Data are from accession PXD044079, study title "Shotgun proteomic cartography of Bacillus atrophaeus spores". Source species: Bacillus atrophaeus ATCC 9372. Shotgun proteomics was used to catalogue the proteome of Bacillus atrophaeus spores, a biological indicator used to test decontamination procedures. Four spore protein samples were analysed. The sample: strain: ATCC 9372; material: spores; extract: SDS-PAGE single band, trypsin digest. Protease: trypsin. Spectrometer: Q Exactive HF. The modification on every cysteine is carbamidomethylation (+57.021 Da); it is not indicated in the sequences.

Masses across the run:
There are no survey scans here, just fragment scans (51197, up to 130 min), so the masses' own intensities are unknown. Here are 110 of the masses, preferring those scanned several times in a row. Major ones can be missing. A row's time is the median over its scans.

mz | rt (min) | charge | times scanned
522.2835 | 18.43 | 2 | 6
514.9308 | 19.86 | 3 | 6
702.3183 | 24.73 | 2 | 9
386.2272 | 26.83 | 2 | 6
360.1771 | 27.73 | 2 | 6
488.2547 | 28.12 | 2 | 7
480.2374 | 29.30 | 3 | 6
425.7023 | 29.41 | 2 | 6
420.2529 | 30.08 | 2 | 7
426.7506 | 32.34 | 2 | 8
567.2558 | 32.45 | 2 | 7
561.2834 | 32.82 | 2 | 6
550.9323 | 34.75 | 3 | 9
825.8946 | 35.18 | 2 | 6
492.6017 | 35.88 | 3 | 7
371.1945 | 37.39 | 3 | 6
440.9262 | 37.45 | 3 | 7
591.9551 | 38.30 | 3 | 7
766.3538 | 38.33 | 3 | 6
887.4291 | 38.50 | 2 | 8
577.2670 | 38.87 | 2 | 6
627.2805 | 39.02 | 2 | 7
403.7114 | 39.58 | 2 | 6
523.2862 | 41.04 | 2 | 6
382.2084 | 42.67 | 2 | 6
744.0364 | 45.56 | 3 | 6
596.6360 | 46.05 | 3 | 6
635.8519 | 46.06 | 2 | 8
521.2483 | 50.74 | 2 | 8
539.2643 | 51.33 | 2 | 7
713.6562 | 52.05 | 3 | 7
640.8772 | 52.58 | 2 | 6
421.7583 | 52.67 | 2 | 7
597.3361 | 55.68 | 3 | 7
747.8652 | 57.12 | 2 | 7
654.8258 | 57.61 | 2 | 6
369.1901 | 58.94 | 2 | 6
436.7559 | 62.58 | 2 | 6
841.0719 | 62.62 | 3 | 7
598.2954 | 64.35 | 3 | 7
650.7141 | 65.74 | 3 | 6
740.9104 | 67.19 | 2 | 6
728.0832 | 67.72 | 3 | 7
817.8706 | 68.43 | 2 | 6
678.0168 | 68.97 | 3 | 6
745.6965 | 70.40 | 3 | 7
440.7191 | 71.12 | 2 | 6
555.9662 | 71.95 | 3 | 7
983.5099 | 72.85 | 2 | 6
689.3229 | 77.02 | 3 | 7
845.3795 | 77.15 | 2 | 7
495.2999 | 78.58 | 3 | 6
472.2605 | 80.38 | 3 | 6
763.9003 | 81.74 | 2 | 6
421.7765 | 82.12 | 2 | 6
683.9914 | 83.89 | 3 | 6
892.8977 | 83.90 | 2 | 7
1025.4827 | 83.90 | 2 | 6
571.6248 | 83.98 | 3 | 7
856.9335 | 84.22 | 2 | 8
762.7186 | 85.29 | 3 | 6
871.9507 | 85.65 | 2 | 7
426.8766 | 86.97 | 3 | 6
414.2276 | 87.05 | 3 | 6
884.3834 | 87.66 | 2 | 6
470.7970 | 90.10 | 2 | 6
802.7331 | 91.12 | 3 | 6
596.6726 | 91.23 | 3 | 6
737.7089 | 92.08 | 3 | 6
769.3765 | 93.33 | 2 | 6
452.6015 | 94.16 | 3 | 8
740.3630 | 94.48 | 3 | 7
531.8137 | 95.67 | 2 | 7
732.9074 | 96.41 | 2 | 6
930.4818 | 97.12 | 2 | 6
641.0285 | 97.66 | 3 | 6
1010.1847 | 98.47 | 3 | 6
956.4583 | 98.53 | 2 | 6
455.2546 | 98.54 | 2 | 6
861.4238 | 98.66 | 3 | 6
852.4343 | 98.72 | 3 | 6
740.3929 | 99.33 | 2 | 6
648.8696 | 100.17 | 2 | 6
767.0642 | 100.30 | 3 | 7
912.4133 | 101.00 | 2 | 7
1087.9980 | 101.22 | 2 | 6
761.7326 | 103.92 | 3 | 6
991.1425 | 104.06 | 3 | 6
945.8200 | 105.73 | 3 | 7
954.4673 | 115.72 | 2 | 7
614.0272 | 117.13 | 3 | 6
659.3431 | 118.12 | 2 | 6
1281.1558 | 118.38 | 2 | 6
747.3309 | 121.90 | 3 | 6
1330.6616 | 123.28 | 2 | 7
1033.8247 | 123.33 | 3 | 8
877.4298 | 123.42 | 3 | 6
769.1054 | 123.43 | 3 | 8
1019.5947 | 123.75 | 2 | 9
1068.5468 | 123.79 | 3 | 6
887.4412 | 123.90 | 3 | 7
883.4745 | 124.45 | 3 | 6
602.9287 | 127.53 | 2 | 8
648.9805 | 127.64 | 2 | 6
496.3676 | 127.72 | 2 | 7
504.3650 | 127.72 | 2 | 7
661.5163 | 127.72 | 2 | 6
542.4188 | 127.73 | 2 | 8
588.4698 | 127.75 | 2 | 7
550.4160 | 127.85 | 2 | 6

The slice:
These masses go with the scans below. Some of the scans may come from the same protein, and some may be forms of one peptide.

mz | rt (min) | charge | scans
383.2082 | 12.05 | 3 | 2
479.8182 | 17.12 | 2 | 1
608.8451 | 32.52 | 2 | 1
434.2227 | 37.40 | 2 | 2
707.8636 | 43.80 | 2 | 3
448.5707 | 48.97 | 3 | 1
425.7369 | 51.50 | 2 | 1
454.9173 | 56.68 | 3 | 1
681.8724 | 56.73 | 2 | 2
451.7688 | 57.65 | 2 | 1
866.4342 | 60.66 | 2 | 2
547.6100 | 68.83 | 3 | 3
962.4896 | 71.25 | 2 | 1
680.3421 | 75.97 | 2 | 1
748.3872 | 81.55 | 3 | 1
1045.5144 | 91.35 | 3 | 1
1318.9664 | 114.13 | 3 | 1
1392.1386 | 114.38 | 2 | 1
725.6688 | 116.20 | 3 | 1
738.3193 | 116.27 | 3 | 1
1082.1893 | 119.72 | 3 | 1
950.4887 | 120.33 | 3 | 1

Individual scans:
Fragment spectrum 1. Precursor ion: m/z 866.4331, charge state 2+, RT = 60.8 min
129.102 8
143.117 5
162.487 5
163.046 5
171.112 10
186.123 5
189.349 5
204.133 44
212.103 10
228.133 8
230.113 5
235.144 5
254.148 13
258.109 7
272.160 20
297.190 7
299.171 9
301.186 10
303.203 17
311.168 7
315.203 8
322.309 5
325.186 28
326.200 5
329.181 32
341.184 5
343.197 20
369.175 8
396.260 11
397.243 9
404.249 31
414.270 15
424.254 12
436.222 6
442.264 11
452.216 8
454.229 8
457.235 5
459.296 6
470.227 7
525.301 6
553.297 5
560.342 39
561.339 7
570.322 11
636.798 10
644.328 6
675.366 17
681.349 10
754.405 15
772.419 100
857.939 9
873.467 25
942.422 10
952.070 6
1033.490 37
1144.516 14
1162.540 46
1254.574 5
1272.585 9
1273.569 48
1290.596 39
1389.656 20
Ions assigned: none
Candidate peptides: unidentified

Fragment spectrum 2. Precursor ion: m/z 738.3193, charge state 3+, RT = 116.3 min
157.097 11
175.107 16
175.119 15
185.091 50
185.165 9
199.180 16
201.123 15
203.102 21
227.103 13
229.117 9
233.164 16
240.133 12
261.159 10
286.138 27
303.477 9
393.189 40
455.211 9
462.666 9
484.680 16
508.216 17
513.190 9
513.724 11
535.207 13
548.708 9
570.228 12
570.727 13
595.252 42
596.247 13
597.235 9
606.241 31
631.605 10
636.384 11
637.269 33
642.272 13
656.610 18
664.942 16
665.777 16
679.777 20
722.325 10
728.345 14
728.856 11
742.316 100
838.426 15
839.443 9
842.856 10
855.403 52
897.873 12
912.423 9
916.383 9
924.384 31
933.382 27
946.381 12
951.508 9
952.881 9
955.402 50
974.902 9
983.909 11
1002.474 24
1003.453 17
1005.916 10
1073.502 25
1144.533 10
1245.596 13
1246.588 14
Ions assigned:
int(VG) 157.097
a2 175.107
y1 175.119
b2-H2O 185.091
int(EV-CO) 201.123
b2 203.102
int(PE) 227.103
int(EV) 229.117
int(FL-CO) 233.164
int(FL) 261.159
b3-H2O 286.138
y3 393.189
int(PEEV) 455.211
y4 508.216
y5 595.252
y17^3+ 637.269
y6 742.316
y7 855.403
y16-H2O^2+ 897.873
y17-H2O^2+ 946.381
y17^2+ 955.402
y8 1002.474
y18^2+ 1005.916
y9 1073.502
y10 1144.533
y11 1245.596
Candidate peptides:
#1 TTTPEEVGDTAAFLFSDMSR with a potassium ion in place of a proton (+37.956 Da); the site is not settled: highly likely

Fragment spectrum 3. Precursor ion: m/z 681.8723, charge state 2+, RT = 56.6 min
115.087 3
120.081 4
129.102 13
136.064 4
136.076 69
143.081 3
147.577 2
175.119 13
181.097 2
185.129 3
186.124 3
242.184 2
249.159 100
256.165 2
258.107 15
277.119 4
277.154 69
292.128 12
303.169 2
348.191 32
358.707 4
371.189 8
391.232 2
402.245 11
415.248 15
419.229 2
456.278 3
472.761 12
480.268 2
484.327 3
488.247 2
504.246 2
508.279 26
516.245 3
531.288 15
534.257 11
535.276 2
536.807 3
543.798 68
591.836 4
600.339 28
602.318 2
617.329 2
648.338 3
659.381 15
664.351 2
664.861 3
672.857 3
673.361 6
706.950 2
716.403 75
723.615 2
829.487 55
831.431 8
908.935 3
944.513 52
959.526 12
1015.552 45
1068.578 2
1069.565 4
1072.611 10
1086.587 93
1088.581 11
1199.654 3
Ions assigned:
int(AA-CO) 115.087
immonium Y 136.076
int(AA) 143.081
y1 175.119
int(LA) 185.129
int(GK) 186.124
a2 249.159
int(LAA) 256.165
int(AAD) 258.107
b2 277.154
b3 348.191
y6^2+ 358.707
int(LAAD) 371.189
a4 391.232
y3 402.245
y7^2+ 415.248
b4 419.229
y8^2+ 472.761
y9^2+ 508.279
b5-H2O 516.245
y4 531.288
b5 534.257
y10^2+ 543.798
y11^2+ 600.339
y5 659.381
precursor-NH3^2+ 673.361
y6 716.403
y7 829.487
y8 944.513
y9 1015.552
y10-H2O 1068.578
y10-NH3 1069.565
y10 1086.587
Candidate peptides:
#1 YLAADLGKENIR: almost certain
Probably co-isolated: YQIKDVINQSR (2+), giving b2 292.128, b5 648.338, y7 831.431, y8 959.526, y9 1072.611

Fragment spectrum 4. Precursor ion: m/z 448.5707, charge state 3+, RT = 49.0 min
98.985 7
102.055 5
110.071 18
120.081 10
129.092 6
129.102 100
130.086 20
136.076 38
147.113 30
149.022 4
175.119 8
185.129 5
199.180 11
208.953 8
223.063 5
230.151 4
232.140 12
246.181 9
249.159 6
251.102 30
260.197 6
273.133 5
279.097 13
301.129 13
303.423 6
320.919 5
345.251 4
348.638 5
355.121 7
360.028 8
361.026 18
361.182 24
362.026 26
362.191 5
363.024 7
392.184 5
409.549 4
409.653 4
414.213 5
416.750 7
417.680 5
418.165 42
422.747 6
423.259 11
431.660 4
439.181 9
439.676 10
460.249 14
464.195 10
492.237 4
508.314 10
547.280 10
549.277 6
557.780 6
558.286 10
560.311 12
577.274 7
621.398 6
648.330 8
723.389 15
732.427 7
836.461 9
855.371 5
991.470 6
Ions assigned:
immonium H 110.071
y1-H2O 129.102
y1-NH3 130.086
immonium Y 136.076
y1 147.113
b2 230.151
y2 260.197
y5^2+ 362.191
int(LYH) 414.213
y3 423.259
int(YHY) 464.195
y8-NH3^2+ 549.277
y8^2+ 557.780
y4 560.311
int(YLYH) 577.274
y5 723.389
y6 836.461
Candidate peptides:
#1 TKDYLYHYIK: almost certain
Probably co-isolated: IIKDLDTSVEGR (3+), giving y1 175.119, y2 232.140, y3 361.182, y4 460.249, y5 547.280, y6 648.330, y9 991.470

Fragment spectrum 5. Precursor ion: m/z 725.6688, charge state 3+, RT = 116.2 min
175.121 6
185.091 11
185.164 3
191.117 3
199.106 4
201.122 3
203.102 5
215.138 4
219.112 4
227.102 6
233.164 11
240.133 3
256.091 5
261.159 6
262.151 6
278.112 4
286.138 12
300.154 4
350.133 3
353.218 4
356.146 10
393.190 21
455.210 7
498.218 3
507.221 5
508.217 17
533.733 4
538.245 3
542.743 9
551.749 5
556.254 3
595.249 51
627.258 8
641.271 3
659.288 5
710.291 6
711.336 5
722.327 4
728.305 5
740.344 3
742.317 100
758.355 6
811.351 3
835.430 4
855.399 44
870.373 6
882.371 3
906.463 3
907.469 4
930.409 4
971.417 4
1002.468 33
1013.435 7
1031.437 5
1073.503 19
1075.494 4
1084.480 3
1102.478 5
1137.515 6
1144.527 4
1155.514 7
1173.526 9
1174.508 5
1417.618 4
Compared with scan 2, this peptide measures about 37.95 Da lighter. Shared peaks include that scan's y3, y4, y5, y6, y7, y8, y9 and y10.
Ions assigned:
y1 175.121
b2-H2O 185.091
int(AF-CO) 191.117
int(TP) 199.106
b2 203.102
int(AF) 219.112
int(PE) 227.102
int(FL-CO) 233.164
int(FL) 261.159
y2 262.151
b3-H2O 286.138
int(TTP) 300.154
int(FSD) 350.133
int(PEE) 356.146
y3 393.190
int(PEEV) 455.210
y4 508.217
y5 595.249
int(PEEVGD) 627.258
b6-H2O 641.271
b6 659.288
b7-H2O 740.344
y6 742.317
b7 758.355
y7 855.399
b9 930.409
y8 1002.468
b10-H2O 1013.435
b10 1031.437
y9 1073.503
b11-H2O 1084.480
b11 1102.478
y10 1144.527
b12-H2O 1155.514
b12 1173.526
y13 1417.618
Candidate peptides:
#1 TTTPEEVGDTAAFLFSDMSR: almost certain

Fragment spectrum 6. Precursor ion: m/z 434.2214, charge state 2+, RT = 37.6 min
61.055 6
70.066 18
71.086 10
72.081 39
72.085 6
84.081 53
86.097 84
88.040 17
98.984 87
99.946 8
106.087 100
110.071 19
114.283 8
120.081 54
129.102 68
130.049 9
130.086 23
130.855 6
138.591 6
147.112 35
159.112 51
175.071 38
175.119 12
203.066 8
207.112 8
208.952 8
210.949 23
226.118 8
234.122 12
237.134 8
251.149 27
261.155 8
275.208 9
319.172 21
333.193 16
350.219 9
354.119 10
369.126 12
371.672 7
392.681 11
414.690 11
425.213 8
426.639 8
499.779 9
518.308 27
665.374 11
Ions assigned:
immonium K-NH3 84.081
a1 88.040
immonium F 120.081
y1-H2O 129.102
y1-NH3 130.086
y1 147.112
a2 175.071
b2 203.066
y4-NH3^2+ 251.149
y2 275.208
y5^2+ 333.193
precursor-H2O^2+ 425.213
y4 518.308
y5 665.374
Candidate peptides:
#1 DSFGWKK: more likely than not

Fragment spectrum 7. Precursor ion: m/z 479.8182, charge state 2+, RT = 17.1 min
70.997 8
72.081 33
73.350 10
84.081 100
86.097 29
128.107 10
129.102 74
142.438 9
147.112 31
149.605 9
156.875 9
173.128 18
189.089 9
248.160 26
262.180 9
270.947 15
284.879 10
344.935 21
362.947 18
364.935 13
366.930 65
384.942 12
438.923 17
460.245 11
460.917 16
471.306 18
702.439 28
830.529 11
Ions assigned:
immonium K-NH3 84.081
immonium L/I 86.097
y1-H2O 129.102
y1 147.112
y2 248.160
precursor-NH3^2+ 471.306
y6 702.439
y7 830.529
Candidate peptides:
#1 KKDIILTK: almost certain

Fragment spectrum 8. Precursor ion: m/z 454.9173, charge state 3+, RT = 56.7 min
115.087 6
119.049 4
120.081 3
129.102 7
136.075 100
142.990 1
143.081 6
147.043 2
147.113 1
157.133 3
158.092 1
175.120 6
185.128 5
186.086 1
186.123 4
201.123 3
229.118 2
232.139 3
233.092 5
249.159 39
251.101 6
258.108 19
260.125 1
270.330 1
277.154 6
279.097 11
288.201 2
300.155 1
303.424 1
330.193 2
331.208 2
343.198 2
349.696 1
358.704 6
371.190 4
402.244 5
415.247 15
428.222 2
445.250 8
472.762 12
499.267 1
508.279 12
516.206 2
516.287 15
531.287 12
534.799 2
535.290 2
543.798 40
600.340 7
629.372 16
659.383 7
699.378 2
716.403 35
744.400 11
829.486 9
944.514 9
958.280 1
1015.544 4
The same neutral mass as scan 3, in a different charge state and at about the same time. The peaks in common include scan 3's y7, y7^2+, y8, y8^2+, y9, y9^2+, y10^2+ and y11^2+.
Ions assigned:
int(AA-CO) 115.087
immonium Y 136.075
int(AA) 143.081
int(LA-CO) 157.133
y1-NH3 158.092
y1 175.120
int(LA) 185.128
int(GK) 186.123
int(DL-CO) 201.123
int(DL) 229.118
a2 249.159
int(AAD) 258.108
b2 277.154
y2 288.201
int(ADL) 300.155
y5^2+ 330.193
y6-H2O^2+ 349.696
y6^2+ 358.704
int(LAAD) 371.190
y3 402.244
y7^2+ 415.247
y8^2+ 472.762
y9^2+ 508.279
y4 531.287
y10-NH3^2+ 535.290
y10^2+ 543.798
y11^2+ 600.340
y5 659.383
y6-NH3 699.378
y6 716.403
y7 829.486
y8 944.514
y9 1015.544
Candidate peptides:
#1 YLAADLGKENIR: almost certain

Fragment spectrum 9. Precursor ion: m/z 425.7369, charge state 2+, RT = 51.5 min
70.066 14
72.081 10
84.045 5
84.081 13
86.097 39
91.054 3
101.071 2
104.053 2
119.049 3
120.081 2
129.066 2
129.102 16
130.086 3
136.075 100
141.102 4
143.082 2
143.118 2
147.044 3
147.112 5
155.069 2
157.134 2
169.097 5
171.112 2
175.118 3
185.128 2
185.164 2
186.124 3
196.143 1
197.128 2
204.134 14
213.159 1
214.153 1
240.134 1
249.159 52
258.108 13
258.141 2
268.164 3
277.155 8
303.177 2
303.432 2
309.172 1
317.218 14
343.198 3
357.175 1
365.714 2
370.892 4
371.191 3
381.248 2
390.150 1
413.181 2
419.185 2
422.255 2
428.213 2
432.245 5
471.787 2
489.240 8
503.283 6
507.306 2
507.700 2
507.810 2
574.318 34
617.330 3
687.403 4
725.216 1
Relative to scan 3, the neutral mass is about 512.27 Da lighter. Shared peaks include that scan's b2. Moved by the same mass: scan 3's y5 to 147.112 (y1 here), y6 to 204.134 (y2 here), y7 to 317.218 (y3 here), y8 to 432.245 (y4 here), y9 to 503.283 (y5 here).
Ions assigned:
immonium K-NH3 84.081
immonium L/I 86.097
y1-H2O 129.102
y1-NH3 130.086
immonium Y 136.075
int(AA) 143.082
int(LG-CO) 143.118
y1 147.112
int(LA-CO) 157.134
int(LG) 171.112
int(LA) 185.128
y2-H2O 186.124
y2 204.134
a2 249.159
int(AAD) 258.108
b2 277.155
y3 317.218
int(ADLG) 357.175
int(LAAD) 371.191
y4 432.245
y5 503.283
y6 574.318
y7 687.403
Candidate peptides:
#1 YLAADLGK: almost certain

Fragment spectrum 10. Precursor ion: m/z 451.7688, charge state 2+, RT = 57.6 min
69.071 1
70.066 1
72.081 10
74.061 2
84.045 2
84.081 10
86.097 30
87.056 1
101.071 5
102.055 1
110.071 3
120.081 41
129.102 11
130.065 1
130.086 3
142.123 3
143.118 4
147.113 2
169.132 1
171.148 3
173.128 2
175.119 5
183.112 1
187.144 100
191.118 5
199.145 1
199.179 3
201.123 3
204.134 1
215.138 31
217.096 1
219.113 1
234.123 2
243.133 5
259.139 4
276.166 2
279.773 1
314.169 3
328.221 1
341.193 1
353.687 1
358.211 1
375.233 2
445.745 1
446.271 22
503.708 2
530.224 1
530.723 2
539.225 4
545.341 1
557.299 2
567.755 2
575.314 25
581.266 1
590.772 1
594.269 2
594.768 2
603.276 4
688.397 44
Ions assigned:
immonium V 72.081
a1 74.061
immonium E-H2O 84.045
immonium L/I 86.097
immonium E 102.055
int(VT-CO) 173.128
y1 175.119
int(VT-H2O) 183.112
a2 187.144
int(VT) 201.123
b2 215.138
int(IE) 243.133
y2-NH3 259.139
y2 276.166
int(IEA) 314.169
b3 328.221
y3-NH3 358.211
y3 375.233
y4 446.271
y5-H2O 557.299
y5 575.314
y6 688.397
Candidate peptides:
#1 TIIEAVTR: almost certain

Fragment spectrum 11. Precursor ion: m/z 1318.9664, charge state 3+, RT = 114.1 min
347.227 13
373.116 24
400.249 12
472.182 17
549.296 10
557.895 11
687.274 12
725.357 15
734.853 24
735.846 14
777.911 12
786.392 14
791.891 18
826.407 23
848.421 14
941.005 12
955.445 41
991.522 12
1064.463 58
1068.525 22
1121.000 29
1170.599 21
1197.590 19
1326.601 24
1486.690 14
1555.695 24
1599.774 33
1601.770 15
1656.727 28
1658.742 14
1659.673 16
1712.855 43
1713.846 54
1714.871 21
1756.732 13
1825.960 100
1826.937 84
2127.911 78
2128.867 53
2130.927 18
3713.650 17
Ions assigned:
y3 347.227
int(PCD) 373.116
y4-H2O 400.249
int(PCDV) 472.182
int(PCDVTN) 687.274
y6 725.357
b14-H2O^2+ 734.853
b15-NH3^2+ 791.891
y7 826.407
b16-NH3^2+ 848.421
y8 955.445
y18^2+ 1064.463
y9 1068.525
y19^2+ 1121.000
b11 1170.599
y10 1197.590
y11 1326.601
b14 1486.690
y13 1555.695
b15 1599.774
y14 1656.727
b16 1712.855
b16 isotope 1713.846
b17 1825.960
y18 2127.911
Candidate peptides:
#1 SVNELAGTLERNDSIILPCDVTNDEEIETCFASIK as its M+2 isotope: highly likely

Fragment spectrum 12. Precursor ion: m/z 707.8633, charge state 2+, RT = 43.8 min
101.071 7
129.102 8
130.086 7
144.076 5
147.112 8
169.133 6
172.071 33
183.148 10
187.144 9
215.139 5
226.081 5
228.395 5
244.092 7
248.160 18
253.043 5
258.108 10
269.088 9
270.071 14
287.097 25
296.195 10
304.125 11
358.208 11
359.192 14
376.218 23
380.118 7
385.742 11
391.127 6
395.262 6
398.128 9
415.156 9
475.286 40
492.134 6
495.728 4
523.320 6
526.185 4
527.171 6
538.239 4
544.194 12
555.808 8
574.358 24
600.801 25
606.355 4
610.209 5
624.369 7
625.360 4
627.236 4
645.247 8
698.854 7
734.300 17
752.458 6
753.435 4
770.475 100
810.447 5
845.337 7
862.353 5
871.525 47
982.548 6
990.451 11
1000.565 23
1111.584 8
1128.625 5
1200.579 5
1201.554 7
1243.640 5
Ions assigned:
immonium Q 101.071
y1-H2O 129.102
y1-NH3 130.086
a2 144.076
y1 147.112
b2 172.071
int(DQ) 244.092
y2 248.160
int(QE) 258.108
b3-H2O 269.088
b3-NH3 270.071
b3 287.097
int(PVV) 296.195
y3-H2O 358.208
y3-NH3 359.192
y3 376.218
y7^2+ 385.742
int(PVVV) 395.262
b4-NH3 398.128
b4 415.156
y4 475.286
int(PVVVQ) 523.320
b5-H2O 526.185
b5-NH3 527.171
b5 544.194
y10-H2O^2+ 555.808
y5 574.358
int(PVVVQT) 624.369
b6-H2O 627.236
b6 645.247
precursor-H2O^2+ 698.854
y7-H2O 752.458
y7 770.475
y8 871.525
y9-H2O 982.548
y9 1000.565
y10-NH3 1111.584
y10 1128.625
y11 1243.640
Candidate peptides:
#1 NGDQETPVVVQTK: almost certain

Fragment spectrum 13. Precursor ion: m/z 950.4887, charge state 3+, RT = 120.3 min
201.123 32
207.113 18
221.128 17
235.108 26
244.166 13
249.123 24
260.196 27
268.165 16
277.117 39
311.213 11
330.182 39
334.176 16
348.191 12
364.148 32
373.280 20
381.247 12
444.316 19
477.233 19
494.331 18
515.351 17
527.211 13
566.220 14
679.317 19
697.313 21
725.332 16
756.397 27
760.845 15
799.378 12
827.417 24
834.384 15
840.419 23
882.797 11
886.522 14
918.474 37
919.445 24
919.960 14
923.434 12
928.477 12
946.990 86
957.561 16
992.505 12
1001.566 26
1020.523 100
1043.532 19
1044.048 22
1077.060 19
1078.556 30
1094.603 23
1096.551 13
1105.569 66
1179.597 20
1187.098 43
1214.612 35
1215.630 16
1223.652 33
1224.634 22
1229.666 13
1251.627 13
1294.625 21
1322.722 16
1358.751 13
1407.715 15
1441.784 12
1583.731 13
Ions assigned:
b2 201.123
int(SF-CO) 207.113
int(SF) 235.108
int(FE-CO) 249.123
y2 260.196
int(FE) 277.117
b3-H2O 330.182
int(YGL) 334.176
b3 348.191
int(SFE) 364.148
y3 373.280
y4 444.316
b4 477.233
y5 515.351
int(SFEY) 527.211
b6-H2O 679.317
b6 697.313
y15^2+ 840.419
y8 886.522
y17^2+ 918.474
y18^2+ 946.990
y9 957.561
y19^2+ 1020.523
y20^2+ 1077.060
y10 1094.603
y21-H2O^2+ 1096.551
y21^2+ 1105.569
y22^2+ 1187.098
y11 1223.652
y23^2+ 1251.627
y12 1322.722
Candidate peptides:
#1 ISFEYGLFGGVNDQVEHAEELAALLK: highly likely

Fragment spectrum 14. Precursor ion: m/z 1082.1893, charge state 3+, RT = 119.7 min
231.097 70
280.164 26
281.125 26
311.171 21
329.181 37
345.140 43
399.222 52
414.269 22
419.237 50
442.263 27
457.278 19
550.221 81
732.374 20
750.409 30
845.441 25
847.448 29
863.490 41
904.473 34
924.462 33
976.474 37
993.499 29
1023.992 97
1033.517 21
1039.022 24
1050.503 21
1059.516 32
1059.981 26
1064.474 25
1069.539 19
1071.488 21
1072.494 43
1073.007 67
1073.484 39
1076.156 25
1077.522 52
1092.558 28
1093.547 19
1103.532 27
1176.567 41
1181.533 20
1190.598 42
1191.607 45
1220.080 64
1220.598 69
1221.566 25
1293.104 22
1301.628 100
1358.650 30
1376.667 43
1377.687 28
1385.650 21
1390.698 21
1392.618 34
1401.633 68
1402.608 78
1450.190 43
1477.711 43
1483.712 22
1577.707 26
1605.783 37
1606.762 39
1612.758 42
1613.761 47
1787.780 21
Ions assigned:
b2 231.097
b3 345.140
y3 419.237
y7 847.448
y15^2+ 924.462
y8 976.474
y9-H2O 1059.516
precursor-NH3^3+ 1076.156
y9 1077.522
y19^2+ 1176.567
y10 1190.598
y10 isotope 1191.607
y20^2+ 1220.080
y21-NH3^2+ 1293.104
y21^2+ 1301.628
y11-H2O 1358.650
y11 1376.667
y24^2+ 1450.190
y12 1477.711
y13 1605.783
Candidate peptides:
#1 TENPSIYSFELDELQTWLTENGEKPFR as its M+1 isotope: highly likely

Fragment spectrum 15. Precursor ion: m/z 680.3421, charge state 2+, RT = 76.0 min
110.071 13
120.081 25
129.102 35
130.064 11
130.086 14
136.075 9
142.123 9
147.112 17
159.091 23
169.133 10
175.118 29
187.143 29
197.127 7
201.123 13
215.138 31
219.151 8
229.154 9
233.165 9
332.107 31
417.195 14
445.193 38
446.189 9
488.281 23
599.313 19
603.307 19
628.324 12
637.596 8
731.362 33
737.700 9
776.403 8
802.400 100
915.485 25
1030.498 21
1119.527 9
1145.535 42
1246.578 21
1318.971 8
Ions assigned:
y1 175.118
a2 187.143
b2-H2O 197.127
b2 215.138
int(TDD) 332.107
a4 417.195
b4 445.193
y4 488.281
y5 603.307
y6 731.362
y7 802.400
y8 915.485
y9 1030.498
y10 1145.535
y11 1246.578
Candidate peptides:
#1 ITDDIAQDALER: almost certain

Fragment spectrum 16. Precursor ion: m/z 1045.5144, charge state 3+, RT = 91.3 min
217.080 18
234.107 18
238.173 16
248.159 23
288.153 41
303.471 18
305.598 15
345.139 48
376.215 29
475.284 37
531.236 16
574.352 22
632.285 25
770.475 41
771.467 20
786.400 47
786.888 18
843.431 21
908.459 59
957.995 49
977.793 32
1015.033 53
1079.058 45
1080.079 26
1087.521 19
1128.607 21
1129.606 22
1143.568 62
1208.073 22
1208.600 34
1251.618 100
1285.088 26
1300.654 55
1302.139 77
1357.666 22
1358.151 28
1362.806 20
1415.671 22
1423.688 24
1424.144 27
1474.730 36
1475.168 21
Ions assigned:
int(TD) 217.080
y2 248.159
b3 288.153
int(TDQ) 345.139
y3 376.215
y4 475.284
b5 531.236
y5 574.352
b6 632.285
y7 770.475
y14^2+ 786.400
y16^2+ 908.459
y17^2+ 957.995
y19^2+ 1079.058
y10 1128.607
y10 isotope 1129.606
y20^2+ 1143.568
y22^2+ 1251.618
y12 1300.654
y23^2+ 1302.139
y24-NH3^2+ 1357.666
y25^2+ 1423.688
Candidate peptides:
#1 SVTDQTSEEEIVMIRN[Deamidated]GDQETPVVVQTK as its M+1 isotope: more likely than not
#2 SVTDQTSEEEIVMIRNGDQ[Deamidated]ETPVVVQTK as its M+1 isotope: less likely

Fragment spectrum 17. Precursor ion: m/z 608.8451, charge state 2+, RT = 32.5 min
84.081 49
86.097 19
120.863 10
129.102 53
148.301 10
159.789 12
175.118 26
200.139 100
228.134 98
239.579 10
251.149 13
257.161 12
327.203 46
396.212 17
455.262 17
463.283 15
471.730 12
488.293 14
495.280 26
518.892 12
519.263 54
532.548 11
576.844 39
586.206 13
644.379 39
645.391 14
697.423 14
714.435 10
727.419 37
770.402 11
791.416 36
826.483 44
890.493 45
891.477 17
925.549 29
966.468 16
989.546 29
Ions assigned:
immonium K-NH3 84.081
immonium L/I 86.097
y1 175.118
a2 200.139
b2 228.134
b3 327.203
y7^2+ 396.212
y9-CH4SO^2+ 463.283
y4 488.293
y9^2+ 495.280
precursor-CH4SO^2+ 576.844
y6 644.379
y7-CH4SO 727.419
y7 791.416
y8-CH4SO 826.483
y8 890.493
y9-CH4SO 925.549
y9 989.546
Candidate peptides:
#1 NIVVM[Oxidation]GVANKR: almost certain

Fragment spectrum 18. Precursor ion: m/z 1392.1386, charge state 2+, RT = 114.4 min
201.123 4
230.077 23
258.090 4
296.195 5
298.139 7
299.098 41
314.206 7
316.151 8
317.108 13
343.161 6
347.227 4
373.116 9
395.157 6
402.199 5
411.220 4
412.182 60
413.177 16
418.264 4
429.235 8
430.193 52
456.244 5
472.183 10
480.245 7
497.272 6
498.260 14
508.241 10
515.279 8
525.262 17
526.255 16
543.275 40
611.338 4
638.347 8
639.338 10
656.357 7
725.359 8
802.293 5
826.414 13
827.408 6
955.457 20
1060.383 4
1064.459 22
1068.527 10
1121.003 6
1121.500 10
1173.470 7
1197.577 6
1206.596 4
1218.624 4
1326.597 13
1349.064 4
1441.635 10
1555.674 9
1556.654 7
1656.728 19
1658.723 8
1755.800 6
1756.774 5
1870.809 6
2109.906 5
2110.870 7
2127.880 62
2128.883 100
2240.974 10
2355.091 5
Ions assigned:
int(SI) 201.123
b2 230.077
int(PC) 258.090
int(SII-H2O) 296.195
int(DSI-H2O) 298.139
b3-H2O 299.098
int(SII) 314.206
int(DSI) 316.151
b3 317.108
y3 347.227
int(PCD) 373.116
a4 402.199
b4-H2O 412.182
y4 418.264
int(DSII) 429.235
b4 430.193
int(PCDV) 472.183
a5 515.279
b5-H2O 525.262
b5-NH3 526.255
b5 543.275
b6-H2O 638.347
b6-NH3 639.338
b6 656.357
y6 725.359
y7 826.414
y8 955.457
y18^2+ 1064.459
y9 1068.527
y19^2+ 1121.003
y19^2+ isotope 1121.500
y10 1197.577
y23-NH3^2+ 1326.597
y12 1441.635
y13 1555.674
y14 1656.728
y15 1755.800
y16 1870.809
y18-H2O 2109.906
y18-NH3 2110.870
y18 2127.880
y18 isotope 2128.883
y19 2240.974
Candidate peptides:
#1 NDSIILPCDVTNDEEIETCFASIK: almost certain

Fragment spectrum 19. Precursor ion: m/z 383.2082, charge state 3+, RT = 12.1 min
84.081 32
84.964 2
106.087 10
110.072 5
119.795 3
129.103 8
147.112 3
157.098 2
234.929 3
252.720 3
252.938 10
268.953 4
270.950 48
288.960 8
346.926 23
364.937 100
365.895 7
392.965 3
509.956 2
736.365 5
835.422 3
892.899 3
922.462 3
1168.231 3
Ions assigned:
immonium K-NH3 84.081
immonium H 110.072
y1-H2O 129.103
y1 147.112
b3^2+ 157.098
y6 736.365
y7 835.422
y8 922.462
Candidate peptides:
#1 KPSVTSHTYK: highly likely

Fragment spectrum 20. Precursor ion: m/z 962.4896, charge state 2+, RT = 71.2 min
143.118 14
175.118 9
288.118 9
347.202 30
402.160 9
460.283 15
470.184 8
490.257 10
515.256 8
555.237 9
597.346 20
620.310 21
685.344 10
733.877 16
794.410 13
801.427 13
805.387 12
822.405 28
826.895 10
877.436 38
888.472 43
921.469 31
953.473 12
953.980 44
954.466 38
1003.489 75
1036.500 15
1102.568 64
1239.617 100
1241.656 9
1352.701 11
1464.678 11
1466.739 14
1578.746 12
Ions assigned:
a2 143.118
y1 175.118
int(TGE) 288.118
y3 347.202
int(TGEN) 402.160
y4 460.283
b6-NH3 555.237
y5 597.346
y11^2+ 620.310
b7 685.344
y13^2+ 733.877
a8 794.410
y7 801.427
b8-NH3 805.387
b8 822.405
y15^2+ 826.895
y16^2+ 877.436
y8 888.472
b9 921.469
precursor-H2O^2+ 953.473
precursor-NH3^2+ 953.980
y9 1003.489
b10 1036.500
y10 1102.568
y11 1239.617
y12 1352.701
b14 1464.678
y13 1466.739
y14-NH3 1578.746
Candidate peptides:
#1 GITGENLHVDSGFHITAR: almost certain

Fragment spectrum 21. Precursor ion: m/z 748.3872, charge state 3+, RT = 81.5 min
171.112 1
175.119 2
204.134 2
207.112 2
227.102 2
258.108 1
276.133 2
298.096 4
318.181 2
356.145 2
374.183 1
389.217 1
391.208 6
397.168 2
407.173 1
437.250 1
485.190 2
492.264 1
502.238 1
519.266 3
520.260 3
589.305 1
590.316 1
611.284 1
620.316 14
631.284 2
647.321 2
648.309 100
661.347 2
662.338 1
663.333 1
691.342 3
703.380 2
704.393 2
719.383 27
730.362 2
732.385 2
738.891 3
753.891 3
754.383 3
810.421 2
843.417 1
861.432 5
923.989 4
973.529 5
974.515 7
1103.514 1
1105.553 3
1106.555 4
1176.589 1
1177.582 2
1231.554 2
Ions assigned:
y1 175.119
b2 298.096
b3 397.168
y3 437.250
y10-NH3^2+ 647.321
y5-NH3 691.342
y12^2+ 753.891
y13^2+ 810.421
y15^2+ 923.989
y16^2+ 973.529
Candidate peptides:
#1 CHVNLIPVNYVPERDYVR: highly likely
Probably co-isolated: IGFAMIEAAEKEGK (2+), giving b2 171.112, y2 204.134, b3 318.181, b4 389.217, b5 520.260, y5 590.316, y6 661.347, y7 732.385, y8 861.432, y9 974.515, y10 1105.553, y11 1176.589

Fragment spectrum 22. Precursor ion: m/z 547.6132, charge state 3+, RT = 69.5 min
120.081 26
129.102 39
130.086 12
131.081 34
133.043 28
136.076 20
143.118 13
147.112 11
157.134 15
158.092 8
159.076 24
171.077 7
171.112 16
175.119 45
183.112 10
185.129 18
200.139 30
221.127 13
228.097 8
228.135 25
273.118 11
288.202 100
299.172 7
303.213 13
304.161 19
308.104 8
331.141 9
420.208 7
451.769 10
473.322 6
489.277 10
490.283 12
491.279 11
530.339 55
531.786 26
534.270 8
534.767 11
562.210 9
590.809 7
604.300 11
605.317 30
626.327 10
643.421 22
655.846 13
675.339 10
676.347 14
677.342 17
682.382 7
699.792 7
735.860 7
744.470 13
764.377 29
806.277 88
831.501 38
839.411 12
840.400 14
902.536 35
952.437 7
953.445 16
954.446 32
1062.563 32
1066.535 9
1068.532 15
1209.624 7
Ions assigned:
immonium F 120.081
immonium C(cam) 133.043
a2 143.118
y1-NH3 158.092
b2 171.112
y1 175.119
y3-NH3^2+ 200.139
int(LGG) 228.135
y2 303.213
b3 331.141
y9^2+ 451.769
y4 473.322
y5 530.339
y10^2+ 531.786
y11^2+ 605.317
y6 643.421
y12^2+ 655.846
y13^2+ 735.860
y7 744.470
y14^2+ 764.377
y8 831.501
y9 902.536
y10 1062.563
y11 1209.624
Candidate peptides:
#1 IGCTFCASTLGGLKR: almost certain

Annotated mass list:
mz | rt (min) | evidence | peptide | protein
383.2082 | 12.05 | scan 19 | KPSVTSHTYK | DUF3298/DUF4163 domain-containing protein (A0ABM5M2H0)
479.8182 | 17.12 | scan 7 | KKDIILTK | DUF3298/DUF4163 domain-containing protein (A0ABM5M2H0)
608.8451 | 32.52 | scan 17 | NIVVM[Oxidation]GVANKR | Enoyl-[acyl-carrier-protein] reductase [NADH] (A0ABN3Z797)
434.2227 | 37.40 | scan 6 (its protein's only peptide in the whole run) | DSFGWKK (uncertain) | EcsC family protein (A0ABN3ZGD1), if the peptide is right (rests on one peptide)
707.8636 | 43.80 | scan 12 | NGDQETPVVVQTK | Stage III sporulation protein AG (A0ABN3ZBX1)
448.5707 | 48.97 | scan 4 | TKDYLYHYIK | DUF3298/DUF4163 domain-containing protein (A0ABM5M2H0)
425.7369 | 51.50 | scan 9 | YLAADLGK | Enoyl-[acyl-carrier-protein] reductase [NADH] (A0ABN3Z797)
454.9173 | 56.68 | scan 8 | YLAADLGKENIR | Enoyl-[acyl-carrier-protein] reductase [NADH] (A0ABN3Z797)
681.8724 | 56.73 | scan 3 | YLAADLGKENIR | Enoyl-[acyl-carrier-protein] reductase [NADH] (A0ABN3Z797)
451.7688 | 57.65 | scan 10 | TIIEAVTR | Stage III sporulation protein AG (A0ABN3ZBX1)
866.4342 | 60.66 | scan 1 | unknown | -
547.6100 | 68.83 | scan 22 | IGCTFCASTLGGLKR | rlmN
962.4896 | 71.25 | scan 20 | GITGENLHVDSGFHITAR | Enoyl-[acyl-carrier-protein] reductase [NADH] (A0ABN3Z797)
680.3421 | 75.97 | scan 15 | ITDDIAQDALER | ruvB
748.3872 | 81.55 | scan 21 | CHVNLIPVNYVPERDYVR | rlmN
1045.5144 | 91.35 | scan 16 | SVTDQTSEEEIVMIRN[Deamidated]GDQETPVVVQTK as its M+1 isotope (uncertain) | Stage III sporulation protein AG (A0ABN3ZBX1)
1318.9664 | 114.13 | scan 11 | SVNELAGTLERNDSIILPCDVTNDEEIETCFASIK as its M+2 isotope | Enoyl-[acyl-carrier-protein] reductase [NADH] (A0ABN3Z797)
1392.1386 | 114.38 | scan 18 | NDSIILPCDVTNDEEIETCFASIK | Enoyl-[acyl-carrier-protein] reductase [NADH] (A0ABN3Z797)
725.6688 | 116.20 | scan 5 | TTTPEEVGDTAAFLFSDMSR | Enoyl-[acyl-carrier-protein] reductase [NADH] (A0ABN3Z797)
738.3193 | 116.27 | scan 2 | TTTPEEVGDTAAFLFSDMSR with a potassium ion in place of a proton (+37.956 Da); the site is not settled | Enoyl-[acyl-carrier-protein] reductase [NADH] (A0ABN3Z797)
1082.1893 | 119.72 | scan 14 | TENPSIYSFELDELQTWLTENGEKPFR as its M+1 isotope | rlmN
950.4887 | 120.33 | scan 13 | ISFEYGLFGGVNDQVEHAEELAALLK | rlmN

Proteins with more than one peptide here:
- Scans 2, 3, 5, 8, 9, 11, 17, 18 and 20: 7 peptides of Enoyl-[acyl-carrier-protein] reductase [NADH] (BATR1942_03505, A0ABN3Z797). These scans cover residues 9-19, 48-82, 174-185 and 221-258 of its 258 residues.
- Scans 4, 7 and 19: 3 peptides of DUF3298/DUF4163 domain-containing protein (BATR1942_17535, A0ABM5M2H0). These scans cover residues 36-45, 159-168 and 180-187 of its 225 residues.
- Scans 10, 12 and 16: 3 peptides of Stage III sporulation protein AG (BATR1942_10500, A0ABN3ZBX1). These scans cover residues 155-182 and 204-211 of its 231 residues.
- Scans 13, 14, 21 and 22: 4 peptides of Probable dual-specificity RNA methyltransferase RlmN (rlmN, A0ABN3ZBD7). These scans cover residues 15-41, 128-142, 270-295 and 299-316 of its 363 residues.